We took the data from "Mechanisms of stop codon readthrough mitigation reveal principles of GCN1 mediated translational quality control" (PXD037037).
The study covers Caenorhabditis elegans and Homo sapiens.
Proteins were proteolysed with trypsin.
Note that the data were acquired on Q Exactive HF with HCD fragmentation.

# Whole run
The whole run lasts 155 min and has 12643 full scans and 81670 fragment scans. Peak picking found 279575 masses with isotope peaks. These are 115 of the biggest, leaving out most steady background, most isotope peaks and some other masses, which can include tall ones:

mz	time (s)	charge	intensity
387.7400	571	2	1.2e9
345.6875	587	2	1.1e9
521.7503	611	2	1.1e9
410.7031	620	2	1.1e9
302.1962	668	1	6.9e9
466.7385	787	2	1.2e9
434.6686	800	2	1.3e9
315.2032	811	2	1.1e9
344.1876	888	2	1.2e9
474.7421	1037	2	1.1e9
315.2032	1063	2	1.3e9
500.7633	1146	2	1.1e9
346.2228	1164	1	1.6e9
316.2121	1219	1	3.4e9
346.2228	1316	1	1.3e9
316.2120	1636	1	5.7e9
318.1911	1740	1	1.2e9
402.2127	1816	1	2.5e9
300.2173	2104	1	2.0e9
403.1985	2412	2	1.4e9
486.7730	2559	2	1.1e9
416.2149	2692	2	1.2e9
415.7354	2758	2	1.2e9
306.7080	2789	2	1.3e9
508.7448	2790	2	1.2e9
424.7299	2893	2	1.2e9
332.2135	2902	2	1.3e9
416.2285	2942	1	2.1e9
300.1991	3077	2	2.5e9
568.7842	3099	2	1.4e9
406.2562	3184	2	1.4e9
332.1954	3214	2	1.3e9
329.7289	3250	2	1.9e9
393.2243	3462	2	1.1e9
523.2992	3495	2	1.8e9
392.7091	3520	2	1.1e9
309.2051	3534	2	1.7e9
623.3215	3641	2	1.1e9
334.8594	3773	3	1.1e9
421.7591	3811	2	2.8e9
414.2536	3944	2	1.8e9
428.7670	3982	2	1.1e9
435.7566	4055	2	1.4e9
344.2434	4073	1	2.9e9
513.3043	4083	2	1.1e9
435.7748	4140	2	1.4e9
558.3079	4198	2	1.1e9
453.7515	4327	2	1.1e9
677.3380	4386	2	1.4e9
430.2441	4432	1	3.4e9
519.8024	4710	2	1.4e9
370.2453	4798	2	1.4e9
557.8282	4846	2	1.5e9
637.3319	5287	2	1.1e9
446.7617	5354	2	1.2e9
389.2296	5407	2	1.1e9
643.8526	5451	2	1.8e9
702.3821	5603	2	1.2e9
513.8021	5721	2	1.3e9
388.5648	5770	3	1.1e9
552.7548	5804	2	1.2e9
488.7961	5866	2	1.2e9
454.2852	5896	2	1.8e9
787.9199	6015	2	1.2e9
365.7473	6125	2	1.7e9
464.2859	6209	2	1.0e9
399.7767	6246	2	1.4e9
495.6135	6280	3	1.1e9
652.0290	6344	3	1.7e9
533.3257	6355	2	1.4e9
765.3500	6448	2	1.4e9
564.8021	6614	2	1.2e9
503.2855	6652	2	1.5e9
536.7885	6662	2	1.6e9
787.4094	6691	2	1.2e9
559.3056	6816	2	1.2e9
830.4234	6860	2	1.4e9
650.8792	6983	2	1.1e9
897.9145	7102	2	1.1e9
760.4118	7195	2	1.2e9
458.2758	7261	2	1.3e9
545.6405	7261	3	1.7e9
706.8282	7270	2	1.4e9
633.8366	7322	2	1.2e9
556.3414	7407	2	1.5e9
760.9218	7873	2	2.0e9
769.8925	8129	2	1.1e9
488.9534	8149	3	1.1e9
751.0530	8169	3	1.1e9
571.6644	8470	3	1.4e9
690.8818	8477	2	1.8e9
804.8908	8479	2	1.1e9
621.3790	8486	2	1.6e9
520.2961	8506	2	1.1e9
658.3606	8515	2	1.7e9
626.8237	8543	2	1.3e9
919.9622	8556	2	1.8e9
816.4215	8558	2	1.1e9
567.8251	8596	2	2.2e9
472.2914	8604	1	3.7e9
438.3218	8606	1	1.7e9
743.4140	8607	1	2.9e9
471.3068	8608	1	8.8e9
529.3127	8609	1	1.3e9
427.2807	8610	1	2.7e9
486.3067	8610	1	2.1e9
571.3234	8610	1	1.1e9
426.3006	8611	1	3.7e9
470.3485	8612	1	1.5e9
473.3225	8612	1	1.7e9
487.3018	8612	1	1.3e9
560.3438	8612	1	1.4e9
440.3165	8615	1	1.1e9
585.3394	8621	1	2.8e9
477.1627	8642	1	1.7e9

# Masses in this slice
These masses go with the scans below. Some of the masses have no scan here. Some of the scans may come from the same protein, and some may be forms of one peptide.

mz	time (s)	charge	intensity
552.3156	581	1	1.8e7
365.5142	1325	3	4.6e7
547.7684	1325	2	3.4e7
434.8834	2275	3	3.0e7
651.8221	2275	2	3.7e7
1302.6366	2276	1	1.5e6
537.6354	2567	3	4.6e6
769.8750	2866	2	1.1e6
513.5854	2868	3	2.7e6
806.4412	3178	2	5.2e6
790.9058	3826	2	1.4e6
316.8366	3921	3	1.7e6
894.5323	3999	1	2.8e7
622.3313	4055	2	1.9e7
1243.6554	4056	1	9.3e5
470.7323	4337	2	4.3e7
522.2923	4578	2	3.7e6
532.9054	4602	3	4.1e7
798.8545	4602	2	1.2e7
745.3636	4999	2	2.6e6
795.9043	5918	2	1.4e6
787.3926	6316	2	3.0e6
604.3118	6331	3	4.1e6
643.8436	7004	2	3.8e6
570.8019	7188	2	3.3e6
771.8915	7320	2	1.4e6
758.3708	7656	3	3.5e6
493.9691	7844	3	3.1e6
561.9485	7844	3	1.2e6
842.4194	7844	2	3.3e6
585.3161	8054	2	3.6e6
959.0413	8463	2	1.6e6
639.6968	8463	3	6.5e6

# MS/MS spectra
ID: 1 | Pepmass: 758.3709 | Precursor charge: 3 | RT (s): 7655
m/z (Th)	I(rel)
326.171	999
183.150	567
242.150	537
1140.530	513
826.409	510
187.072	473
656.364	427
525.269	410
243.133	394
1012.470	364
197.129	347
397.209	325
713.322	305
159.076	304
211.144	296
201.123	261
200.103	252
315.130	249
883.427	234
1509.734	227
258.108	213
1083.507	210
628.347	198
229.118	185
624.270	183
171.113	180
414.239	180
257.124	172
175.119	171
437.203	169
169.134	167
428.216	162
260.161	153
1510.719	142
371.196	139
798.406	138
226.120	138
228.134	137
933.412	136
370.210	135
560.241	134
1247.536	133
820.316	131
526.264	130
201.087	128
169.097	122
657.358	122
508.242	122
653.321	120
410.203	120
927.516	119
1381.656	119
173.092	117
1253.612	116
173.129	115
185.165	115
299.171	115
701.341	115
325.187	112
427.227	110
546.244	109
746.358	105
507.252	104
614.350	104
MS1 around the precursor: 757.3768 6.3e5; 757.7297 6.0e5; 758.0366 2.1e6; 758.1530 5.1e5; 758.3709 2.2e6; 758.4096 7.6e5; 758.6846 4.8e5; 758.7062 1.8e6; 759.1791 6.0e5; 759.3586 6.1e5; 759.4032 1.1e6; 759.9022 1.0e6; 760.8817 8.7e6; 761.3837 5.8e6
Assigned peaks: none made
Possible sequences: unassigned

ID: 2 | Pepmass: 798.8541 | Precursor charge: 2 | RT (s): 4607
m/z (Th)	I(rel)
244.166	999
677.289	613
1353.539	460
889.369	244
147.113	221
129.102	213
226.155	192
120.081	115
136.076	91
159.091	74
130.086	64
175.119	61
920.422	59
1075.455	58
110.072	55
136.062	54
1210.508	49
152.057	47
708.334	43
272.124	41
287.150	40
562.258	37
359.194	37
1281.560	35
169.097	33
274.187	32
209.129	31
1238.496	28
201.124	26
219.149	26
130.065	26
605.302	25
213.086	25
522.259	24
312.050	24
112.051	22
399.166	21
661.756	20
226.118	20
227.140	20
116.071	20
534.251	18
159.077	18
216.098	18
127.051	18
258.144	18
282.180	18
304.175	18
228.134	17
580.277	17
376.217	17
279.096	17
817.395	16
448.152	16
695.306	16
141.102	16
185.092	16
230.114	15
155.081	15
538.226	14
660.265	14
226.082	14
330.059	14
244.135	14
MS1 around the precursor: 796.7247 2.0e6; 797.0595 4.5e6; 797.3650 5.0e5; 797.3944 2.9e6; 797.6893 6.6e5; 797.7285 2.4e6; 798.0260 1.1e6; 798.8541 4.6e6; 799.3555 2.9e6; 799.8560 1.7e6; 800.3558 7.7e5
Assigned peaks:
| m/z | ion |
|---|---|
| 147.113 | y1 |
| 244.166 | y2 |
| 359.194 | y3 |
| 522.259 | y4 |
| 708.334 | y5 |
| 920.422 | y7 |
| 304.175 | b2 |
| 562.258 | b4 |
| 677.289 | b5 |
| 889.369 | b7 |
| 1075.455 | b8 |
| 538.226 | b8(2+) |
| 1238.496 | b9 |
| 1353.539 | b10 |
| 129.102 | y1-18 |
| 130.086 | y1-17 |
| 226.155 | y2-18 |
| 227.140 | y2-17 |
| 287.150 | b2-17 |
| 660.265 | b5-17 |
| 185.092 | int. DP-28 |
| 213.086 | int. DP |
| 279.096 | int. YD |
| 399.166 | int. PDW |
| 120.081 | F immonium |
| 136.076 | Y immonium |
| 159.091 | W immonium |
Possible sequences:
- FREEDPDWYDPK (prob. 0.99)

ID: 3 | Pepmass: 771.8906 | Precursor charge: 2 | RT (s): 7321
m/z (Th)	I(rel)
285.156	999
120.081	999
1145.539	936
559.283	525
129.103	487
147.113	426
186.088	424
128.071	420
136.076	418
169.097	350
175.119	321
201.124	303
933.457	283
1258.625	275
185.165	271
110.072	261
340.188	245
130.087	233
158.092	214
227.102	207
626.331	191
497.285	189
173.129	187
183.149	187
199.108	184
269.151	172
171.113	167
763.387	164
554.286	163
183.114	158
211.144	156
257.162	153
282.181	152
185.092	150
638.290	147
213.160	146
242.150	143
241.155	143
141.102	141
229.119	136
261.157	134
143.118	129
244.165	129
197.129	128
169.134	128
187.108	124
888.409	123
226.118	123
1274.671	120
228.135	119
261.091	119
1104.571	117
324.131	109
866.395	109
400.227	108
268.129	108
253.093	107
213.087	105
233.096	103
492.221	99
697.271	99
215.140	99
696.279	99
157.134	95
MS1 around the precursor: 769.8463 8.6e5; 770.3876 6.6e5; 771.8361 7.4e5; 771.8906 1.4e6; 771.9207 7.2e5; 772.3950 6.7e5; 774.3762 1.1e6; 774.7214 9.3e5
Assigned peaks:
| m/z | ion |
|---|---|
| 175.119 | y1 |
| 400.227 | y4 |
| 497.285 | y5 |
| 933.457 | y8 |
| 1145.539 | y10 |
| 1258.625 | y11 |
| 186.088 | b2 |
| 285.156 | b3 |
| 268.129 | b3-17 |
| 158.092 | a2 |
| 257.162 | a3 |
| 226.118 | int. PAG |
| 136.076 | Y immonium |
Possible sequences:
- NAVLPN(+0.98)SWYPAGPR (prob. 0.98)

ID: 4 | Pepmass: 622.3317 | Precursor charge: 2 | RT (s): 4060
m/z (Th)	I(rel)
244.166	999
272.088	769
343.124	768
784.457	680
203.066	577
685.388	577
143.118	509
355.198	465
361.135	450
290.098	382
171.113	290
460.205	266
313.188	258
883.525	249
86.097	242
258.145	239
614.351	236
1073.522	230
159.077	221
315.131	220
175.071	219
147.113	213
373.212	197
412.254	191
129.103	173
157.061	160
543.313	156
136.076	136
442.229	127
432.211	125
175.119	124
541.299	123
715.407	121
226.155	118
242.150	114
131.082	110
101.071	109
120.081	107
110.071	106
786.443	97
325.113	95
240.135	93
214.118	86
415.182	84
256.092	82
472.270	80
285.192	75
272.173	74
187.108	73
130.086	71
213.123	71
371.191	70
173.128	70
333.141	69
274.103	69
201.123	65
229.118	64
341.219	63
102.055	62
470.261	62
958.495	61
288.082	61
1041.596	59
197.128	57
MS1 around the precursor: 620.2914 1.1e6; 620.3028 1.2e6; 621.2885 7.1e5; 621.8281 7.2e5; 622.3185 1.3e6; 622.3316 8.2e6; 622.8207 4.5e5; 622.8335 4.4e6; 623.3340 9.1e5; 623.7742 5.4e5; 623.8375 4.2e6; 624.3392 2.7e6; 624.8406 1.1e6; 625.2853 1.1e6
Assigned peaks:
| m/z | ion |
|---|---|
| 147.113 | y1 |
| 244.166 | y2 |
| 373.212 | y3 |
| 543.313 | y5 |
| 614.351 | y6 |
| 685.388 | y7 |
| 784.457 | y8 |
| 883.525 | y9 |
| 1041.596 | y11 |
| 203.066 | b2 |
| 290.098 | b3 |
| 361.135 | b4 |
| 460.205 | b5 |
| 129.103 | y1-18 |
| 130.086 | y1-17 |
| 226.155 | y2-18 |
| 355.198 | y3-18 |
| 272.088 | b3-18 |
| 343.124 | b4-18 |
| 175.071 | a2 |
| 333.141 | a4 |
| 432.211 | a5 |
| 131.082 | int. SA-28 |
| 143.118 | int. AV-28 |
| 159.077 | int. SA |
| 171.113 | int. AV |
| 201.123 | int. VE-28 |
| 214.118 | int. AAA |
| 229.118 | int. VE |
| 240.135 | int. SAV-18 |
| 242.150 | int. VAA |
| 256.092 | int. DSA-18 |
| 258.145 | int. SAV |
| 274.103 | int. DSA |
| 313.188 | int. VAAA |
| 341.219 | int. AVVA |
| 371.191 | int. AAVE |
| 102.055 | E immonium |
Possible sequences:
- SDSAVVAAAVEPK (prob. 0.99)

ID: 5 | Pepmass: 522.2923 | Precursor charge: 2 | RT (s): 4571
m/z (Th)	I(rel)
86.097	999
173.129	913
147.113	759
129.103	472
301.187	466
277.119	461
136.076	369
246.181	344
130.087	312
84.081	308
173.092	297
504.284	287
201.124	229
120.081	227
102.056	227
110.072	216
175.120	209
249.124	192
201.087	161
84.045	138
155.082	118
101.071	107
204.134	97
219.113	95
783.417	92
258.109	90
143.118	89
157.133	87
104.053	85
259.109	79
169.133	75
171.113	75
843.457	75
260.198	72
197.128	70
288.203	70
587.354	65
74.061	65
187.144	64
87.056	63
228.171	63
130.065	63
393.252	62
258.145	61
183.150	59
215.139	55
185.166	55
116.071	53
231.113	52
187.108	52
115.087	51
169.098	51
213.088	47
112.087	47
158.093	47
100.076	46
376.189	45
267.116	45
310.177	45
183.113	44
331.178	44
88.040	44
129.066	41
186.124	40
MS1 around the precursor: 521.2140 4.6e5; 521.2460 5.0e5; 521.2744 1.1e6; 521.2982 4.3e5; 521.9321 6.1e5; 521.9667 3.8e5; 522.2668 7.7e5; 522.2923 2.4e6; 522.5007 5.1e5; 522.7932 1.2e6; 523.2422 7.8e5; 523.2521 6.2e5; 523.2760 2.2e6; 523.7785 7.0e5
Assigned peaks:
| m/z | ion |
|---|---|
| 147.113 | y1 |
| 204.134 | y2 |
| 301.187 | y3 |
| 843.457 | y9 |
| 201.124 | b2 |
| 258.145 | b3 |
| 129.103 | y1-18 |
| 130.087 | y1-17 |
| 186.124 | y2-18 |
| 187.108 | y2-17 |
| 183.113 | b2-18 |
| 173.129 | a2 |
| 84.081 | K-17 immonium |
| 86.097 | L/I immonium |
| 88.040 | D immonium |
Possible sequences:
- SIGDVASLPGK (prob. 0.99)

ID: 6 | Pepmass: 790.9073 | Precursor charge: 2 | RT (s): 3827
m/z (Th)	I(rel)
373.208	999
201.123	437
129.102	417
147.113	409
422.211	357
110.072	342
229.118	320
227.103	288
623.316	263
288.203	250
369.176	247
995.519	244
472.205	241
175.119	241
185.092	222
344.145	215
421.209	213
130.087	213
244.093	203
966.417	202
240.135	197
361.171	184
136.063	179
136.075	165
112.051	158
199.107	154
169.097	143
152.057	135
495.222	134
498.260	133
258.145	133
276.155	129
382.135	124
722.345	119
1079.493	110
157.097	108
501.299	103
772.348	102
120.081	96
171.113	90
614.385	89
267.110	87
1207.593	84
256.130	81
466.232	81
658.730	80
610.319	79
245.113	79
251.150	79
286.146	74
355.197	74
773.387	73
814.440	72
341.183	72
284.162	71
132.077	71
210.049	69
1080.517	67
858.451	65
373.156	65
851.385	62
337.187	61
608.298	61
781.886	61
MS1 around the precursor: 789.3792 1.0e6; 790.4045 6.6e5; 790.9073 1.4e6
Assigned peaks:
| m/z | ion |
|---|---|
| 147.113 | y1 |
| 276.155 | y2 |
| 373.208 | y3 |
| 501.299 | y4 |
| 614.385 | y5 |
| 858.451 | y7 |
| 995.519 | y8 |
| 498.260 | y8(2+) |
| 229.118 | b2 |
| 344.145 | b3 |
| 472.205 | b4 |
| 722.345 | b6 |
| 851.385 | b7 |
| 966.417 | b8 |
| 1079.493 | b9 |
| 1207.593 | b10 |
| 129.102 | y1-18 |
| 130.087 | y1-17 |
| 258.145 | y2-18 |
| 355.197 | y3-18 |
| 610.319 | y10-17(2+) |
| 201.123 | a2 |
| 781.886 | precursor-17(2+) |
| 199.107 | int. PE-28 |
| 227.103 | int. PE |
| 244.093 | int. DQ |
| 251.150 | int. IH |
| 267.110 | int. HE |
| 382.135 | int. HED |
| 495.222 | int. IHED |
| 110.072 | H immonium |
Possible sequences:
- DLDQIHEDLKPEK picked at isotope +1 (prob. 0.99)

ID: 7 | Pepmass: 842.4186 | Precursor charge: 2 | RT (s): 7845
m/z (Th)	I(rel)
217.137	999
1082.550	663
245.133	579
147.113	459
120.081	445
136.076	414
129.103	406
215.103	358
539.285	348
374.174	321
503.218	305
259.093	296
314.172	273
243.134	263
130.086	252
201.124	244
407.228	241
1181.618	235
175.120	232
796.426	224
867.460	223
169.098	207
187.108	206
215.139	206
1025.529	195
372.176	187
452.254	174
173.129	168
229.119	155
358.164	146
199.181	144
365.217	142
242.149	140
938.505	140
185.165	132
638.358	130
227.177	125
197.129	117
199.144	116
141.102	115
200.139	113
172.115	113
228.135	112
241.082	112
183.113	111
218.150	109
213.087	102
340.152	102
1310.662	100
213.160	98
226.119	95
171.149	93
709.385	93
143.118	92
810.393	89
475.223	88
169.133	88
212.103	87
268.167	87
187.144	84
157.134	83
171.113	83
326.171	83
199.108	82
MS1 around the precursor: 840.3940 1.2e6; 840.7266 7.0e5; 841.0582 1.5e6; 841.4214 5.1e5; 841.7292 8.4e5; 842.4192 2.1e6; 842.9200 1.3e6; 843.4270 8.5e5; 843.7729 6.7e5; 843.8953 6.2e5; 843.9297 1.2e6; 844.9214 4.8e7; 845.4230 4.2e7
Assigned peaks:
| m/z | ion |
|---|---|
| 147.113 | y1 |
| 218.150 | y2 |
| 365.217 | y3 |
| 452.254 | y4 |
| 539.285 | y5 |
| 638.358 | y6 |
| 709.385 | y7 |
| 796.426 | y8 |
| 867.460 | y9 |
| 938.505 | y10 |
| 1025.529 | y11 |
| 1082.550 | y12 |
| 1181.618 | y13 |
| 1310.662 | y14 |
| 245.133 | b2 |
| 374.174 | b3 |
| 503.218 | b4 |
| 129.103 | y1-18 |
| 130.086 | y1-17 |
| 200.139 | y2-18 |
| 201.124 | y2-17 |
| 217.137 | a2 |
| 475.223 | a4 |
| 143.118 | int. AV-28 |
| 169.098 | int. VS-18 |
| 171.113 | int. AV |
| 187.108 | int. VS |
| 215.139 | int. LE-28 |
| 229.119 | int. EV |
| 241.082 | int. EE-18 |
| 243.134 | int. LE |
| 259.093 | int. EE |
| 340.152 | int. EEV-18 |
| 358.164 | int. EEV |
| 372.176 | int. LEE |
| 120.081 | F immonium |
Possible sequences:
- MLEEVGSAASAVSSFAK (prob. 0.99)

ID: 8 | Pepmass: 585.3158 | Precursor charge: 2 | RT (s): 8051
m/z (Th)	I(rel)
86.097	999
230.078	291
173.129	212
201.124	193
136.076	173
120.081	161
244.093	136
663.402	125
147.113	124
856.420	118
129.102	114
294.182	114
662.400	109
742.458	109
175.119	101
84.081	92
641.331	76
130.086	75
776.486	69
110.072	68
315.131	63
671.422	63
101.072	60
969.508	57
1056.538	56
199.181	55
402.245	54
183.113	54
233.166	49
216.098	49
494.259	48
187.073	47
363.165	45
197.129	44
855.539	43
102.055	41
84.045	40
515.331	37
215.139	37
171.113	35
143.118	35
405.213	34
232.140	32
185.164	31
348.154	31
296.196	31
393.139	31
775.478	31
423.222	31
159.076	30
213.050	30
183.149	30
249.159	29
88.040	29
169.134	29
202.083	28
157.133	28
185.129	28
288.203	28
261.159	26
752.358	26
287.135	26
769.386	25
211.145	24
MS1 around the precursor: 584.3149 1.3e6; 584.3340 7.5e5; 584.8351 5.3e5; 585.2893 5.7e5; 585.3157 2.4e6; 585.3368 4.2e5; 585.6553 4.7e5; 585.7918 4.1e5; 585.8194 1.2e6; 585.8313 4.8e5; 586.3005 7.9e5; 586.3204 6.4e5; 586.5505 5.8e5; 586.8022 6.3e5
Assigned peaks:
| m/z | ion |
|---|---|
| 147.113 | y1 |
| 294.182 | y2 |
| 423.222 | y3 |
| 494.259 | y4 |
| 641.331 | y5 |
| 769.386 | y6 |
| 856.420 | y7 |
| 969.508 | y8 |
| 1056.538 | y9 |
| 201.124 | b2 |
| 129.102 | y1-18 |
| 130.086 | y1-17 |
| 405.213 | y3-18 |
| 752.358 | y6-17 |
| 183.113 | b2-18 |
| 296.196 | b3-18 |
| 173.129 | a2 |
| 216.098 | int. SQ |
| 348.154 | int. FAE |
| 363.165 | int. SQF |
| 84.045 | E-18 immonium |
| 84.081 | K-17 immonium |
| 86.097 | L/I immonium |
| 101.072 | Q immonium |
| 102.055 | E immonium |
| 120.081 | F immonium |
Possible sequences:
- LSLSQFAEFK (prob. 0.99)

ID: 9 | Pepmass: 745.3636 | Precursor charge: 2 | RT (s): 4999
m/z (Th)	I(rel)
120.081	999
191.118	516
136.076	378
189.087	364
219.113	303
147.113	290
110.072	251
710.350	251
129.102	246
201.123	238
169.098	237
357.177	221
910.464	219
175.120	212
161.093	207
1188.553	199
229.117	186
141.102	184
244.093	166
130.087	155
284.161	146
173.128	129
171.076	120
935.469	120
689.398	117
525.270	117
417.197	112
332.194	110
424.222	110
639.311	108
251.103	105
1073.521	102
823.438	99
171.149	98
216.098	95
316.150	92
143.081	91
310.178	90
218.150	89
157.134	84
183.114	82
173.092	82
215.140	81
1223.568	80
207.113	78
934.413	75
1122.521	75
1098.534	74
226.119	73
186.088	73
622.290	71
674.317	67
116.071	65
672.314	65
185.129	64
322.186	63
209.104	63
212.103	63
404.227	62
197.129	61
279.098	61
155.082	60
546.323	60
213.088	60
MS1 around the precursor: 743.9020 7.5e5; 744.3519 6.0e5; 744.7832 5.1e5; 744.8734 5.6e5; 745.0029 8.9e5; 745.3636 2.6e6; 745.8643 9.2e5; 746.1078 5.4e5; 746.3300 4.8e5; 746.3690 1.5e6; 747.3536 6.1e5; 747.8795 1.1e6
Assigned peaks:
| m/z | ion |
|---|---|
| 147.113 | y1 |
| 310.178 | y2 |
| 424.222 | y3 |
| 525.270 | y4 |
| 639.311 | y5 |
| 710.350 | y6 |
| 823.438 | y7 |
| 910.464 | y8 |
| 1073.521 | y9 |
| 1188.553 | y10 |
| 189.087 | b2 |
| 417.197 | b4 |
| 129.102 | y1-18 |
| 130.087 | y1-17 |
| 622.290 | y5-17 |
| 171.076 | b2-18 |
| 284.161 | b3-18 |
| 161.093 | a2 |
| 316.150 | int. SID |
| 136.076 | Y immonium |
Possible sequences:
- TSIDYSIANTNYK (prob. 0.99)

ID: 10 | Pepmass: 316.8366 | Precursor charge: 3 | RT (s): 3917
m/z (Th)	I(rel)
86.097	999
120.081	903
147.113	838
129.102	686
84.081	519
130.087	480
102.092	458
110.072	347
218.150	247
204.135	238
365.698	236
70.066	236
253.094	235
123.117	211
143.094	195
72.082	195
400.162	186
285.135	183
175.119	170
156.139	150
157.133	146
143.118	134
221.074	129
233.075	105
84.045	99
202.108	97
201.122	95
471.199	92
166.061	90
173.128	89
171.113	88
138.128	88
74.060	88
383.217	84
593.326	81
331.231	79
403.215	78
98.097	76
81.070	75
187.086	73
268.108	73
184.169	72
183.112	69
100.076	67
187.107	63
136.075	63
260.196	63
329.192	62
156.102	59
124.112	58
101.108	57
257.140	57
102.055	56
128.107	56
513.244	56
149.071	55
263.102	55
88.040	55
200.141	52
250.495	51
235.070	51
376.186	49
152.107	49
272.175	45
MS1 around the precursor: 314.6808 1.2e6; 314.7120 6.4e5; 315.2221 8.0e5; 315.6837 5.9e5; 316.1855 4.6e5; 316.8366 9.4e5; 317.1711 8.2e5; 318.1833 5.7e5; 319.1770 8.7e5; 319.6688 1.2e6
Assigned peaks:
| m/z | ion |
|---|---|
| 147.113 | y1 |
| 74.060 | y1(2+) |
| 218.150 | y2 |
| 331.231 | y3 |
| 593.326 | y5 |
| 365.698 | y6(2+) |
| 471.199 | b4 |
| 129.102 | y1-18 |
| 130.087 | y1-17 |
| 200.141 | y2-18 |
| 201.122 | y2-17 |
| 253.094 | int. HD |
| 257.140 | int. FH-28 |
| 263.102 | int. DF |
| 285.135 | int. FH |
| 376.186 | int. DFL |
| 400.162 | int. FHD |
| 513.244 | int. HDFL |
| 84.081 | K-17 immonium |
| 86.097 | L/I immonium |
| 88.040 | D immonium |
| 101.108 | K immonium |
| 110.072 | H immonium |
| 120.081 | F immonium |
Possible sequences:
- AFHDFLAK (prob. 0.99)

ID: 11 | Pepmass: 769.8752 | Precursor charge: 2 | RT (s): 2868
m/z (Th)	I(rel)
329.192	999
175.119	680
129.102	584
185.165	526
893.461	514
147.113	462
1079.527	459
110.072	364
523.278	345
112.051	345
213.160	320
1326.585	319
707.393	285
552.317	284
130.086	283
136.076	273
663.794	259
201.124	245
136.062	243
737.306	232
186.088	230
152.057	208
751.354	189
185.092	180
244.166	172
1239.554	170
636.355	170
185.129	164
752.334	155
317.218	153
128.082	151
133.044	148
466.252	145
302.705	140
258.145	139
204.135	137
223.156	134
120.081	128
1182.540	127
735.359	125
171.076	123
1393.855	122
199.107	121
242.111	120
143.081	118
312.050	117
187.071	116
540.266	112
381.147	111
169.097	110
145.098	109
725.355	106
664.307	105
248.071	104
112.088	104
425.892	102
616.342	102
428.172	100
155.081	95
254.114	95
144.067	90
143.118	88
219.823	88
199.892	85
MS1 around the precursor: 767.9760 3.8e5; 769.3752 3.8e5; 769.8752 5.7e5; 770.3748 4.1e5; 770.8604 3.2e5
Assigned peaks:
| m/z | ion |
|---|---|
| 175.119 | y1 |
| 329.192 | y3 |
| 466.252 | y4 |
| 523.278 | y5 |
| 636.355 | y6 |
| 707.393 | y7 |
| 893.461 | y9 |
| 1079.527 | y11 |
| 540.266 | y11(2+) |
| 1239.554 | y12 |
| 1326.585 | y13 |
| 663.794 | y13(2+) |
| 213.160 | b2 |
| 185.165 | a2 |
| 155.081 | int. PG |
| 185.129 | int. AL |
| 187.071 | int. GE |
| 201.124 | int. LS |
| 248.071 | int. SC(+57.02) |
| 110.072 | H immonium |
| 112.088 | R-17 immonium |
| 133.044 | C(cam) immonium |
Possible sequences:
- VLSC(+57.02)GEGEALGHPGR (prob. 0.99)

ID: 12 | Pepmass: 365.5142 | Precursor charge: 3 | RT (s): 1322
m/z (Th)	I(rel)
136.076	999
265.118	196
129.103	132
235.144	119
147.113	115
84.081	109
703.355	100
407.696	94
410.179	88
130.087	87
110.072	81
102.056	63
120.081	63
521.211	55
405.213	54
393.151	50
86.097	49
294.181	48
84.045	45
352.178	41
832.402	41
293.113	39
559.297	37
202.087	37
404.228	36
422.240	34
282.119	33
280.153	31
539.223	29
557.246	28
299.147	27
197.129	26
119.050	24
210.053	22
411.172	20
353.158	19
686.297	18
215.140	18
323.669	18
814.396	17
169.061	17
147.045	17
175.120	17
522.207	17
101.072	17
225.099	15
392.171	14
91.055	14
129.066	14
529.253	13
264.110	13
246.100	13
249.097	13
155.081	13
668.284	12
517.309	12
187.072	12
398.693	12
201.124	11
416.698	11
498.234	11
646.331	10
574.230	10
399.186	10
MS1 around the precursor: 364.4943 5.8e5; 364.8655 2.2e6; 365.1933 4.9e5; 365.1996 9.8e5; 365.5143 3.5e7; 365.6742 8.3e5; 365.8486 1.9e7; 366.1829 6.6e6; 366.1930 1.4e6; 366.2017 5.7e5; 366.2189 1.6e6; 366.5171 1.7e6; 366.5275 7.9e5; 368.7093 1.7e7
Assigned peaks:
| m/z | ion |
|---|---|
| 147.113 | y1 |
| 294.181 | y2 |
| 422.240 | y3 |
| 559.297 | y4 |
| 280.153 | y4(2+) |
| 646.331 | y5 |
| 323.669 | y5(2+) |
| 703.355 | y6 |
| 352.178 | y6(2+) |
| 832.402 | y7 |
| 416.698 | y7(2+) |
| 498.234 | y8(2+) |
| 129.103 | y1-18 |
| 130.087 | y1-17 |
| 404.228 | y3-18 |
| 405.213 | y3-17 |
| 407.696 | y7-18(2+) |
| 392.171 | b7-18(2+) |
| 235.144 | a2 |
| 169.061 | int. EG-18 |
| 187.072 | int. EG |
| 225.099 | int. SH |
| 264.110 | int. GSH-18 |
| 265.118 | int. YE-28 |
| 282.119 | int. GSH |
| 293.113 | int. YE |
| 353.158 | int. SHQ |
| 410.179 | int. GSHQ |
| 84.045 | E-18 immonium |
| 84.081 | K-17 immonium |
| 101.072 | Q immonium |
| 102.056 | E immonium |
| 110.072 | H immonium |
| 120.081 | F immonium |
| 136.076 | Y immonium |
Possible sequences:
- VYEGSHQFK (prob. 0.99)

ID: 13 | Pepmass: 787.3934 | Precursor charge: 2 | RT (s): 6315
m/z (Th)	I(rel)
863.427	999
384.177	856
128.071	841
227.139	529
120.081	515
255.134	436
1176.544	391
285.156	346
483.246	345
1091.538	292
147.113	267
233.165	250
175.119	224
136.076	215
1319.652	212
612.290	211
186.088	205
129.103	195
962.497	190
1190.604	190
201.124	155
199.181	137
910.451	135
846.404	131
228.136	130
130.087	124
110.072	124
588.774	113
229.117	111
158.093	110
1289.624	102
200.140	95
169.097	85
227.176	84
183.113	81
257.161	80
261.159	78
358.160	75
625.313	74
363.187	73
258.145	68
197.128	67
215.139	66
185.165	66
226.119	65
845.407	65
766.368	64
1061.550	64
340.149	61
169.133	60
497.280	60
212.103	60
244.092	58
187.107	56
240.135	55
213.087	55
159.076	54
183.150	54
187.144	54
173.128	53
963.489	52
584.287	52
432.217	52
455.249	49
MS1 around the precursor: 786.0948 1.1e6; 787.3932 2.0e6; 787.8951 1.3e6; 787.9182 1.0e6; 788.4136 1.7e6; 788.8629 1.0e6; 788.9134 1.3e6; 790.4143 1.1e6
Assigned peaks:
| m/z | ion |
|---|---|
| 175.119 | y1 |
| 497.280 | y5 |
| 1176.544 | y10 |
| 588.774 | y10(2+) |
| 1289.624 | y11 |
| 186.088 | b2 |
| 285.156 | b3 |
| 158.093 | a2 |
| 257.161 | a3 |
| 136.076 | Y immonium |
Possible sequences:
- NAVLPNSW(+31.99)YPAGPR (prob. 0.35)

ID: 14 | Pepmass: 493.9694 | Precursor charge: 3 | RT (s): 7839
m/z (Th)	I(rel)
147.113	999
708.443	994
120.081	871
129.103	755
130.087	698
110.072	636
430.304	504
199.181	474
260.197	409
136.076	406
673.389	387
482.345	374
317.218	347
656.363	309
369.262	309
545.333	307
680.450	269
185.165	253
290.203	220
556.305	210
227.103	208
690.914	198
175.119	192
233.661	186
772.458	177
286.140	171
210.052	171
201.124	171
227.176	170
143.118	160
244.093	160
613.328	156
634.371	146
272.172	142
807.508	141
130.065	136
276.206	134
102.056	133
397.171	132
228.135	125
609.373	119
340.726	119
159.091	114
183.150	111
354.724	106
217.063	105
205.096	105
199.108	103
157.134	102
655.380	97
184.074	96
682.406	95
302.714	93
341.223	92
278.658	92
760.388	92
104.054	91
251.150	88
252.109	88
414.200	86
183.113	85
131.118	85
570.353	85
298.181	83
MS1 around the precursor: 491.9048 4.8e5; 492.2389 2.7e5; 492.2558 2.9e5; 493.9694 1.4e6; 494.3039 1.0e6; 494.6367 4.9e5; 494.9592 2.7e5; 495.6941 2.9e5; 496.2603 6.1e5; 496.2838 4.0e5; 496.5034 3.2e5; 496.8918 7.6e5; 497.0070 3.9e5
Assigned peaks:
| m/z | ion |
|---|---|
| 147.113 | y1 |
| 260.197 | y2 |
| 317.218 | y3 |
| 430.304 | y4 |
| 545.333 | y5 |
| 673.389 | y6 |
| 772.458 | y7 |
| 634.371 | y11(2+) |
| 690.914 | y12(2+) |
| 369.262 | b3 |
| 482.345 | b4 |
| 290.203 | b5(2+) |
| 708.443 | b6 |
| 354.724 | b6(2+) |
| 807.508 | b7 |
| 129.103 | y1-18 |
| 130.087 | y1-17 |
| 655.380 | y6-18 |
| 656.363 | y6-17 |
| 682.406 | y12-17(2+) |
| 185.165 | a2 |
| 680.450 | a6 |
| 199.108 | int. PE-28 |
| 227.103 | int. PE |
| 228.135 | int. VQ |
| 244.093 | int. QD |
| 286.140 | int. DLG |
| 414.200 | int. QDLG |
| 102.056 | E immonium |
Possible sequences:
- VLRIPEVQDLGLK (prob. 0.99)

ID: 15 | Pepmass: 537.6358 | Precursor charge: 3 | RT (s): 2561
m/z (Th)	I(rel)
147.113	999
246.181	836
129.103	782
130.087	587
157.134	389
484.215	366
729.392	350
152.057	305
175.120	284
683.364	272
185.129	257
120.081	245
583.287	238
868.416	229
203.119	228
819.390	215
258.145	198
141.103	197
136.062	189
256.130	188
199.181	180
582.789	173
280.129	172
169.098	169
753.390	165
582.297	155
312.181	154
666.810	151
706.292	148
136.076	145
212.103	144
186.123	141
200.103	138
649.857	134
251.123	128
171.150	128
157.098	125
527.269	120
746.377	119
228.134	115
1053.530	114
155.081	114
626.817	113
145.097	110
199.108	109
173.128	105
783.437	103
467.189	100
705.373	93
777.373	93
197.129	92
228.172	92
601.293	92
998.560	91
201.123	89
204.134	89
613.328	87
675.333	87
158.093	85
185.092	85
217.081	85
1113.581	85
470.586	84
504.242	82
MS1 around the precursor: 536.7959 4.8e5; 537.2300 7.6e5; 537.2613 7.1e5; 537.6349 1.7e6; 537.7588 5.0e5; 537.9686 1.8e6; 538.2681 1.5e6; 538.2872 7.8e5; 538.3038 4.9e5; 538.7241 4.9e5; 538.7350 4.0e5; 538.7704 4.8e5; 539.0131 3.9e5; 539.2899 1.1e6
Assigned peaks:
| m/z | ion |
|---|---|
| 147.113 | y1 |
| 246.181 | y2 |
| 729.392 | y6 |
| 998.560 | y9 |
| 1113.581 | y10 |
| 649.857 | y11(2+) |
| 185.129 | b2 |
| 613.328 | b5 |
| 783.437 | b7 |
| 683.364 | b12(2+) |
| 129.103 | y1-18 |
| 130.087 | y1-17 |
| 228.172 | y2-18 |
| 705.373 | y12-17(2+) |
| 157.134 | a2 |
| 484.215 | int. PRDD |
| 583.287 | int. PRDDV |
Possible sequences:
- LAQK(+57.02)DGLVPRDDVK (prob. 0.75)

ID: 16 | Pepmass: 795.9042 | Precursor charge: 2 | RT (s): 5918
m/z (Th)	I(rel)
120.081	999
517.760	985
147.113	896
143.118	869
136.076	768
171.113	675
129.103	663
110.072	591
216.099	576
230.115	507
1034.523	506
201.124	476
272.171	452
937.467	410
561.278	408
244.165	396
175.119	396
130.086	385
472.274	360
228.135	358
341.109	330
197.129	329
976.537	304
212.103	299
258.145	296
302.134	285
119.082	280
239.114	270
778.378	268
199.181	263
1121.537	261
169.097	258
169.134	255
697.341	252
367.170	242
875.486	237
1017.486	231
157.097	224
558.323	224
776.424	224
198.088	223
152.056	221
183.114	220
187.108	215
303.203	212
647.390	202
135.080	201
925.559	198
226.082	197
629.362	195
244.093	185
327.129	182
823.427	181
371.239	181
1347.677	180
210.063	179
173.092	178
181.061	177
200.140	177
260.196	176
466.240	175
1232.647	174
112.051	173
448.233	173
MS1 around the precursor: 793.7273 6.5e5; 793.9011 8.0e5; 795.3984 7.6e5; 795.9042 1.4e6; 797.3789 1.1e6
Assigned peaks:
| m/z | ion |
|---|---|
| 175.119 | y1 |
| 272.171 | y2 |
| 371.239 | y3 |
| 647.390 | y5 |
| 776.424 | y6 |
| 875.486 | y7 |
| 976.537 | y8 |
| 1232.647 | y11 |
| 1347.677 | y12 |
| 226.082 | b2-17 |
| 341.109 | b3-17 |
| 136.076 | Y immonium |
Possible sequences:
- QNDAGQTVELYVPR picked at isotope +1 (prob. 0.99)

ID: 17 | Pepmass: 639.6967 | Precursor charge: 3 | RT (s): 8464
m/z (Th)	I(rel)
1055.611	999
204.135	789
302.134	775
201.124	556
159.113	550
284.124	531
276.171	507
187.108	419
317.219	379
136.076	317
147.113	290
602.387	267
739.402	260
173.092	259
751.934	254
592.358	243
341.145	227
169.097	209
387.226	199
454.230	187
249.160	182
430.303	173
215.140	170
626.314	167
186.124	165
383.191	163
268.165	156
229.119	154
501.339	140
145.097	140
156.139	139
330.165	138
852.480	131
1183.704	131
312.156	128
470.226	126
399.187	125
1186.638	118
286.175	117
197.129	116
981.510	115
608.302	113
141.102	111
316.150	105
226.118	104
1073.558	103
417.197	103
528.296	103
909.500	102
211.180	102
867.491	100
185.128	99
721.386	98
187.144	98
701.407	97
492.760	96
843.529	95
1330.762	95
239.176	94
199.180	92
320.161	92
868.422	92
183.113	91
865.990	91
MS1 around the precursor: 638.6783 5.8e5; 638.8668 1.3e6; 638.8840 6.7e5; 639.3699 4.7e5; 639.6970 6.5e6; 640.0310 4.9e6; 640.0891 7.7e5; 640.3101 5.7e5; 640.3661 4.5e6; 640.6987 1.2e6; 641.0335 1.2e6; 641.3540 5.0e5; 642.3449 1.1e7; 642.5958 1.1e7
Assigned peaks:
| m/z | ion |
|---|---|
| 147.113 | y1 |
| 204.135 | y2 |
| 317.219 | y3 |
| 159.113 | y3(2+) |
| 430.303 | y4 |
| 501.339 | y5 |
| 602.387 | y6 |
| 843.529 | y8 |
| 1055.611 | y10 |
| 1183.704 | y11 |
| 592.358 | y11(2+) |
| 1330.762 | y12 |
| 701.407 | y13(2+) |
| 751.934 | y14(2+) |
| 865.990 | y16(2+) |
| 909.500 | y17(2+) |
| 187.108 | b2 |
| 302.134 | b3 |
| 186.124 | y2-18 |
| 169.097 | b2-18 |
| 284.124 | b3-18 |
| 145.097 | int. TA-28 |
| 173.092 | int. TA |
| 185.128 | int. AL |
| 187.144 | int. IT-28 |
| 197.129 | int. IT-18 |
| 201.124 | int. DI-28 |
| 215.140 | int. IT |
| 229.119 | int. DI |
| 268.165 | int. ITA-18 |
| 276.171 | int. FK |
| 286.175 | int. ITA |
| 312.156 | int. DIT-18 |
| 316.150 | int. SDI |
| 320.161 | int. TAF |
| 330.165 | int. DIT |
| 341.145 | int. PDQ |
| 417.197 | int. SDIT |
| 454.230 | int. PDQI |
| 626.314 | int. PDQITA |
Possible sequences:
- VSDITAFKPDQITALIGK (prob. 0.99)

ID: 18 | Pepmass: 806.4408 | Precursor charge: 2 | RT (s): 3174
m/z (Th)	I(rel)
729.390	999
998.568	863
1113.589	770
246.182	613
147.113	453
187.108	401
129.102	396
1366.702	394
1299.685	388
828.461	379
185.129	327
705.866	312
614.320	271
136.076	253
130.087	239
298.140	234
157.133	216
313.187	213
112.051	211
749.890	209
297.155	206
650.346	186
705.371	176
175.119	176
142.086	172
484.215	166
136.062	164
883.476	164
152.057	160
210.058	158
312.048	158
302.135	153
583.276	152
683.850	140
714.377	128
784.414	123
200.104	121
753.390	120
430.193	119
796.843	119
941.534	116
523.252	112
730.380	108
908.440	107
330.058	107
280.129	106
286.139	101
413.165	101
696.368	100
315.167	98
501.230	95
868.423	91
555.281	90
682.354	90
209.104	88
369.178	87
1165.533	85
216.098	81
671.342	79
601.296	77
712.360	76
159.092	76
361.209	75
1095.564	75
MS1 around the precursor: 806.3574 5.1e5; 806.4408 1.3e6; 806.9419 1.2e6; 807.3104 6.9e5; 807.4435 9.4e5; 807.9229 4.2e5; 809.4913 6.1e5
Assigned peaks:
| m/z | ion |
|---|---|
| 147.113 | y1 |
| 246.182 | y2 |
| 361.209 | y3 |
| 729.390 | y6 |
| 828.461 | y7 |
| 941.534 | y8 |
| 998.568 | y9 |
| 1113.589 | y10 |
| 1299.685 | y11 |
| 650.346 | y11(2+) |
| 714.377 | y12(2+) |
| 749.890 | y13(2+) |
| 185.129 | b2 |
| 313.187 | b3 |
| 614.320 | b5 |
| 671.342 | b6 |
| 784.414 | b7 |
| 883.476 | b8 |
| 1366.702 | b12 |
| 683.850 | b12(2+) |
| 129.102 | y1-18 |
| 130.087 | y1-17 |
| 712.360 | y6-17 |
| 1095.564 | y10-18 |
| 705.371 | y12-18(2+) |
| 705.866 | y12-17(2+) |
| 157.133 | a2 |
| 200.104 | int. AQ |
| 286.139 | int. DGL |
| 302.135 | int. K(+58.01)D |
| 315.167 | int. QK(+58.01) |
| 430.193 | int. QK(+58.01)D |
| 484.215 | int. PRDD |
| 501.230 | int. AQK(+58.01)D |
Possible sequences:
- LAQK(+58.01)DGLVPRDDVK (prob. 0.75)

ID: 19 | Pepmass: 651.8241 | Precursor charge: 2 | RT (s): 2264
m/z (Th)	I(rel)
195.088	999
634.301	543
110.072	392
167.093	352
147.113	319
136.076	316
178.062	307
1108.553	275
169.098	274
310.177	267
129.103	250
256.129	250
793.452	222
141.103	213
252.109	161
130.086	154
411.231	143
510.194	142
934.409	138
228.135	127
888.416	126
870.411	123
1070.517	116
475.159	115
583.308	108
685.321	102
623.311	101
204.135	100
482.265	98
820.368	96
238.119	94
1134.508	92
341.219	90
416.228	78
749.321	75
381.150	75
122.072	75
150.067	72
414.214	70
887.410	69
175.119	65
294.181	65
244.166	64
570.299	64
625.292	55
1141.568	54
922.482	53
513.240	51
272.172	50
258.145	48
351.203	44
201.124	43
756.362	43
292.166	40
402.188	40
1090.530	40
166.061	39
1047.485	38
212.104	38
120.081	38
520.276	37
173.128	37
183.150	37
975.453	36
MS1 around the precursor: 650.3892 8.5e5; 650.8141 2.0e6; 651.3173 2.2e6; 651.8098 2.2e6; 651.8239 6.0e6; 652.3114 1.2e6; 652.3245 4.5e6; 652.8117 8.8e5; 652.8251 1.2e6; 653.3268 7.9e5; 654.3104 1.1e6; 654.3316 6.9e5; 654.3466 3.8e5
Assigned peaks:
| m/z | ion |
|---|---|
| 147.113 | y1 |
| 310.177 | y2 |
| 411.231 | y3 |
| 482.265 | y4 |
| 583.308 | y5 |
| 793.452 | y7 |
| 922.482 | y8 |
| 1108.553 | y10 |
| 623.311 | y11(2+) |
| 195.088 | b2 |
| 252.109 | b3 |
| 381.150 | b4 |
| 510.194 | b5 |
| 129.103 | y1-18 |
| 130.086 | y1-17 |
| 292.166 | y2-18 |
| 1090.530 | y10-18 |
| 402.188 | b8-18(2+) |
| 975.453 | b10-18 |
| 167.093 | a2 |
| 110.072 | H immonium |
| 136.076 | Y immonium |
Possible sequences:
- GHGEEPLTATYK (prob. 0.99)

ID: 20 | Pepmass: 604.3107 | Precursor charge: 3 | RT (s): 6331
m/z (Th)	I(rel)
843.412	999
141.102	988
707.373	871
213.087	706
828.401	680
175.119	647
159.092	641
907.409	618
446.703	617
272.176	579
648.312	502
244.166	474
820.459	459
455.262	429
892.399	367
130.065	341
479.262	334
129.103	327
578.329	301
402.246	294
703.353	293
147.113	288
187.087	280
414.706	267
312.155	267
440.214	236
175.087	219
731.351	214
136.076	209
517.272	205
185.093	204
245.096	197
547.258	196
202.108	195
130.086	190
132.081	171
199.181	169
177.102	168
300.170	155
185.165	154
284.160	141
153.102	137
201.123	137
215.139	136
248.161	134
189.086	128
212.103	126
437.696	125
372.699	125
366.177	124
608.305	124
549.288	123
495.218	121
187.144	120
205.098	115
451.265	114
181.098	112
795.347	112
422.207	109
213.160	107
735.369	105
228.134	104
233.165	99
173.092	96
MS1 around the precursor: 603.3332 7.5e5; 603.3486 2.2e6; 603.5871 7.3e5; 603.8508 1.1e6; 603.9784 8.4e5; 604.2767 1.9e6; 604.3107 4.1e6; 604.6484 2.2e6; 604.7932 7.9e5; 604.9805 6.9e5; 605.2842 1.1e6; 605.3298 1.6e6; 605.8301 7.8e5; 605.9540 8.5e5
Assigned peaks:
| m/z | ion |
|---|---|
| 175.119 | y1 |
| 547.258 | y4 |
| 648.312 | y5 |
| 795.347 | y6 |
| 892.399 | y7 |
| 446.703 | y7(2+) |
| 735.369 | y12(2+) |
| 213.160 | b2 |
| 479.262 | b4 |
| 578.329 | b5 |
| 707.373 | b6 |
| 820.459 | b7 |
| 731.351 | y6-64 |
| 828.401 | y7-64 |
| 414.706 | y7-64(2+) |
| 437.696 | y7-18(2+) |
| 451.265 | b8-18(2+) |
| 185.165 | a2 |
| 366.177 | int. EHV |
| 495.218 | int. EHVE |
| 159.092 | W immonium |
Possible sequences:
- VIEHVEIVPM(+15.99)TGWER (prob. 0.99)

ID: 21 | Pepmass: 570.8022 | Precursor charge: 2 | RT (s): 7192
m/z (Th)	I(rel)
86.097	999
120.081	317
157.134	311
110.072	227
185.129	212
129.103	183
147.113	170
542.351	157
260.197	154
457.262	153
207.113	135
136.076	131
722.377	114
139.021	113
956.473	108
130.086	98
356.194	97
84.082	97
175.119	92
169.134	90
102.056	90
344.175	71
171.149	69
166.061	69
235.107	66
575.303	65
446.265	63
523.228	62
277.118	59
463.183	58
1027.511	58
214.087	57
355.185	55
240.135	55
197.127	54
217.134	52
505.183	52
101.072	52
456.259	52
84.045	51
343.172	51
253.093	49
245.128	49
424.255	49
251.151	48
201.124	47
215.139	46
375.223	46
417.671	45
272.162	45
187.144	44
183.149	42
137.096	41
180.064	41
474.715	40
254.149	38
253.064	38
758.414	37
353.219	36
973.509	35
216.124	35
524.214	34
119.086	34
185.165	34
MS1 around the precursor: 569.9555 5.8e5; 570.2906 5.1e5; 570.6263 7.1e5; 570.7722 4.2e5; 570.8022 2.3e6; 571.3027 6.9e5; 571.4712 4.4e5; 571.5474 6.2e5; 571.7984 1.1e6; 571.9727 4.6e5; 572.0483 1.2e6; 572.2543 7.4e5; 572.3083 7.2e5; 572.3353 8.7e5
Assigned peaks:
| m/z | ion |
|---|---|
| 147.113 | y1 |
| 260.197 | y2 |
| 375.223 | y3 |
| 446.265 | y4 |
| 575.303 | y5 |
| 722.377 | y6 |
| 956.473 | y8 |
| 1027.511 | y9 |
| 185.129 | b2 |
| 272.162 | b3 |
| 129.103 | y1-18 |
| 130.086 | y1-17 |
| 254.149 | b3-18 |
| 157.134 | a2 |
| 207.113 | int. SF-28 |
| 235.107 | int. SF |
| 277.118 | int. FE |
| 463.183 | int. FEAD |
| 84.045 | E-18 immonium |
| 84.082 | K-17 immonium |
| 86.097 | L/I immonium |
| 102.056 | E immonium |
| 120.081 | F immonium |
Possible sequences:
- IASFFEADLK (prob. 0.99)

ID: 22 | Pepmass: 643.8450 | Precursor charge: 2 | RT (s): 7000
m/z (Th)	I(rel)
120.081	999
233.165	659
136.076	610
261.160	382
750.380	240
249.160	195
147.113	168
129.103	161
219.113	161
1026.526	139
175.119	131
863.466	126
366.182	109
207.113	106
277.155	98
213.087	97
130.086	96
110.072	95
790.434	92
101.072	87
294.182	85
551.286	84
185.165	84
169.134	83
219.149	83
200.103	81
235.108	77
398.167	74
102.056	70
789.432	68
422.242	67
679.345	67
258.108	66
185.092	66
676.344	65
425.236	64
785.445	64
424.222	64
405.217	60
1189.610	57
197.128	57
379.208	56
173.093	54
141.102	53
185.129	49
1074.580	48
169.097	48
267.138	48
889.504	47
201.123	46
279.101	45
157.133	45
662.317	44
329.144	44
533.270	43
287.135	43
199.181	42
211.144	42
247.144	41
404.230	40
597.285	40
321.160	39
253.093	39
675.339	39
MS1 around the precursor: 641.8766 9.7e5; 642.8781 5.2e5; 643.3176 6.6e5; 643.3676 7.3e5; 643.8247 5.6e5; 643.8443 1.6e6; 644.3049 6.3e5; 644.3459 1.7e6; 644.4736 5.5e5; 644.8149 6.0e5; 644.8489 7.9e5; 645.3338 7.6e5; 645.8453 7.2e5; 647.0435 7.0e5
Assigned peaks:
| m/z | ion |
|---|---|
| 147.113 | y1 |
| 294.182 | y2 |
| 422.242 | y3 |
| 551.286 | y4 |
| 679.345 | y5 |
| 750.380 | y6 |
| 863.466 | y7 |
| 1026.526 | y8 |
| 261.160 | b2 |
| 424.222 | b3 |
| 129.103 | y1-18 |
| 130.086 | y1-17 |
| 277.155 | y2-17 |
| 404.230 | y3-18 |
| 405.217 | y3-17 |
| 533.270 | y4-18 |
| 662.317 | y5-17 |
| 233.165 | a2 |
| 157.133 | int. LA-28 |
| 185.129 | int. LA |
| 200.103 | int. AQ |
| 258.108 | int. QE |
| 329.144 | int. AQE |
| 101.072 | Q immonium |
| 102.056 | E immonium |
| 120.081 | F immonium |
| 136.076 | Y immonium |
Possible sequences:
- FLYLAQEQFK (prob. 0.99)

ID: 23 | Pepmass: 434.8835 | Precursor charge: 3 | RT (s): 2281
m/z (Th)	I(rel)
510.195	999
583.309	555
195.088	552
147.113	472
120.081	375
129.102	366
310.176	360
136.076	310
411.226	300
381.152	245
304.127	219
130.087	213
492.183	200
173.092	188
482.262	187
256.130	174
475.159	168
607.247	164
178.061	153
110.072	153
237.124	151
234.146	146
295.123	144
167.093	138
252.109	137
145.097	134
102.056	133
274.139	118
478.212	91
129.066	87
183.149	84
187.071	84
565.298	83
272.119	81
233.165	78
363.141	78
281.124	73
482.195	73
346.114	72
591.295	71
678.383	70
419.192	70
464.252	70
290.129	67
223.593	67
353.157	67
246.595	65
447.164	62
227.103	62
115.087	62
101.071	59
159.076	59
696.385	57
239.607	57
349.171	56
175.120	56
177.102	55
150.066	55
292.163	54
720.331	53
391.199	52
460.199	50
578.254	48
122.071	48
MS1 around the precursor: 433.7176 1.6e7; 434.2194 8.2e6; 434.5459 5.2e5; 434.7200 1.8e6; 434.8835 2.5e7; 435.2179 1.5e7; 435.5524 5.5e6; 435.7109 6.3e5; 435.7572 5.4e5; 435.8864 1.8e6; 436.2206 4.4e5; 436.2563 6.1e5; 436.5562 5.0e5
The same neutral mass as scan 19, in a different charge state and at about the same time. Recurring here: scan 19's b3, b4, b5, y1, y2, y3, y4 and y5.
Assigned peaks:
| m/z | ion |
|---|---|
| 147.113 | y1 |
| 310.176 | y2 |
| 411.226 | y3 |
| 482.262 | y4 |
| 583.309 | y5 |
| 195.088 | b2 |
| 252.109 | b3 |
| 381.152 | b4 |
| 510.195 | b5 |
| 607.247 | b6 |
| 304.127 | b6(2+) |
| 720.331 | b7 |
| 129.102 | y1-18 |
| 130.087 | y1-17 |
| 292.163 | y2-18 |
| 464.252 | y4-18 |
| 565.298 | y5-18 |
| 678.383 | y6-18 |
| 363.141 | b4-18 |
| 492.183 | b5-18 |
| 246.595 | b5-18(2+) |
| 295.123 | b6-18(2+) |
| 167.093 | a2 |
| 353.157 | a4 |
| 145.097 | int. TA-28 |
| 159.076 | int. GE-28 |
| 173.092 | int. TA |
| 187.071 | int. GE |
| 227.103 | int. EP |
| 256.130 | int. TAT-18 |
| 274.139 | int. TAT |
| 102.056 | E immonium |
| 110.072 | H immonium |
| 136.076 | Y immonium |
Possible sequences:
- GHGEEPLTATYK (prob. 0.99)

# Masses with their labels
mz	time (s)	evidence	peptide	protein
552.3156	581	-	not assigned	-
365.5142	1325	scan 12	VYEGSHQFK	nduf-11
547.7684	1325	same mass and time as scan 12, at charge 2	VYEGSHQFK	nduf-11
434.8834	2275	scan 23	GHGEEPLTATYK	nduf-11
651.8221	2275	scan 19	GHGEEPLTATYK	nduf-11
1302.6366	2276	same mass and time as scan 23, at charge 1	GHGEEPLTATYK	nduf-11
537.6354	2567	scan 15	LAQK(+57.02)DGLVPRDDVK (uncertain)	rps-21, if the peptide is right
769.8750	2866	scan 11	VLSC(+57.02)GEGEALGHPGR	ran-3
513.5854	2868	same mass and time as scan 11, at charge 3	VLSC(+57.02)GEGEALGHPGR	ran-3
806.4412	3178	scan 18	LAQK(+58.01)DGLVPRDDVK (uncertain)	rps-21, if the peptide is right
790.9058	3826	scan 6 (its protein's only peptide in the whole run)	DLDQIHEDLKPEK picked at isotope +1	znf-593 (rests on one peptide)
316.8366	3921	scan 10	AFHDFLAK	Protein-tyrosine-phosphatase (Q95XJ2)
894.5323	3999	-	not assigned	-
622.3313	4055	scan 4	SDSAVVAAAVEPK	his-24
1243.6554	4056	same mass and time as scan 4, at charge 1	SDSAVVAAAVEPK	his-24
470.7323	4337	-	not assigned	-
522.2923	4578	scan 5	SIGDVASLPGK	Protein-tyrosine-phosphatase (Q95XJ2)
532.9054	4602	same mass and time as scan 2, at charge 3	FREEDPDWYDPK	nduf-11
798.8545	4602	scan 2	FREEDPDWYDPK	nduf-11
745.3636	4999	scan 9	TSIDYSIANTNYK	pcp-3
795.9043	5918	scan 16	QNDAGQTVELYVPR picked at isotope +1	rps-21
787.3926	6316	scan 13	NAVLPNSW(+31.99)YPAGPR (only a guess)	nduf-11, if the peptide is right
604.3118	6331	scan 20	VIEHVEIVPM(+15.99)TGWER	Complex I assembly factor TIMMDC1, mitochondrial (I2HAE1)
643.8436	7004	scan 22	FLYLAQEQFK	Protein-tyrosine-phosphatase (Q95XJ2)
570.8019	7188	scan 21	IASFFEADLK	npp-15
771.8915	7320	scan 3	NAVLPN(+0.98)SWYPAGPR	nduf-11
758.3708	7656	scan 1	not assigned	-
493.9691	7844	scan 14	VLRIPEVQDLGLK	npp-15
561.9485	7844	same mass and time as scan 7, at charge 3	MLEEVGSAASAVSSFAK	Protein-tyrosine-phosphatase (Q95XJ2)
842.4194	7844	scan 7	MLEEVGSAASAVSSFAK	Protein-tyrosine-phosphatase (Q95XJ2)
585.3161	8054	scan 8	LSLSQFAEFK	Protein-tyrosine-phosphatase (Q95XJ2)
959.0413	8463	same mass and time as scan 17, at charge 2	VSDITAFKPDQITALIGK	Protein-tyrosine-phosphatase (Q95XJ2)
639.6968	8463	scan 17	VSDITAFKPDQITALIGK	Protein-tyrosine-phosphatase (Q95XJ2)

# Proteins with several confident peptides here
- Scans 2, 3, 12, 19 and 23: 4 peptides of Complex I-B14.7 (nduf-11, Q17512). These scans cover residues 2-13, 57-68, 106-114 and 149-162 of its 327 residues. Scan 13 may belong here too.
- Scans 5, 7, 8, 10, 17 and 22: 6 peptides of Protein-tyrosine-phosphatase (CELE_Y69A2AR.19, Q95XJ2). These scans cover residues 215-232, 265-275, 552-561, 691-707, 908-915 and 1277-1286 of its 1338 residues.
- Scans 14 and 21: 2 peptides of Nuclear pore complex protein 15 (npp-15, P34343). These scans cover residues 261-270 and 617-629 of its 1129 residues.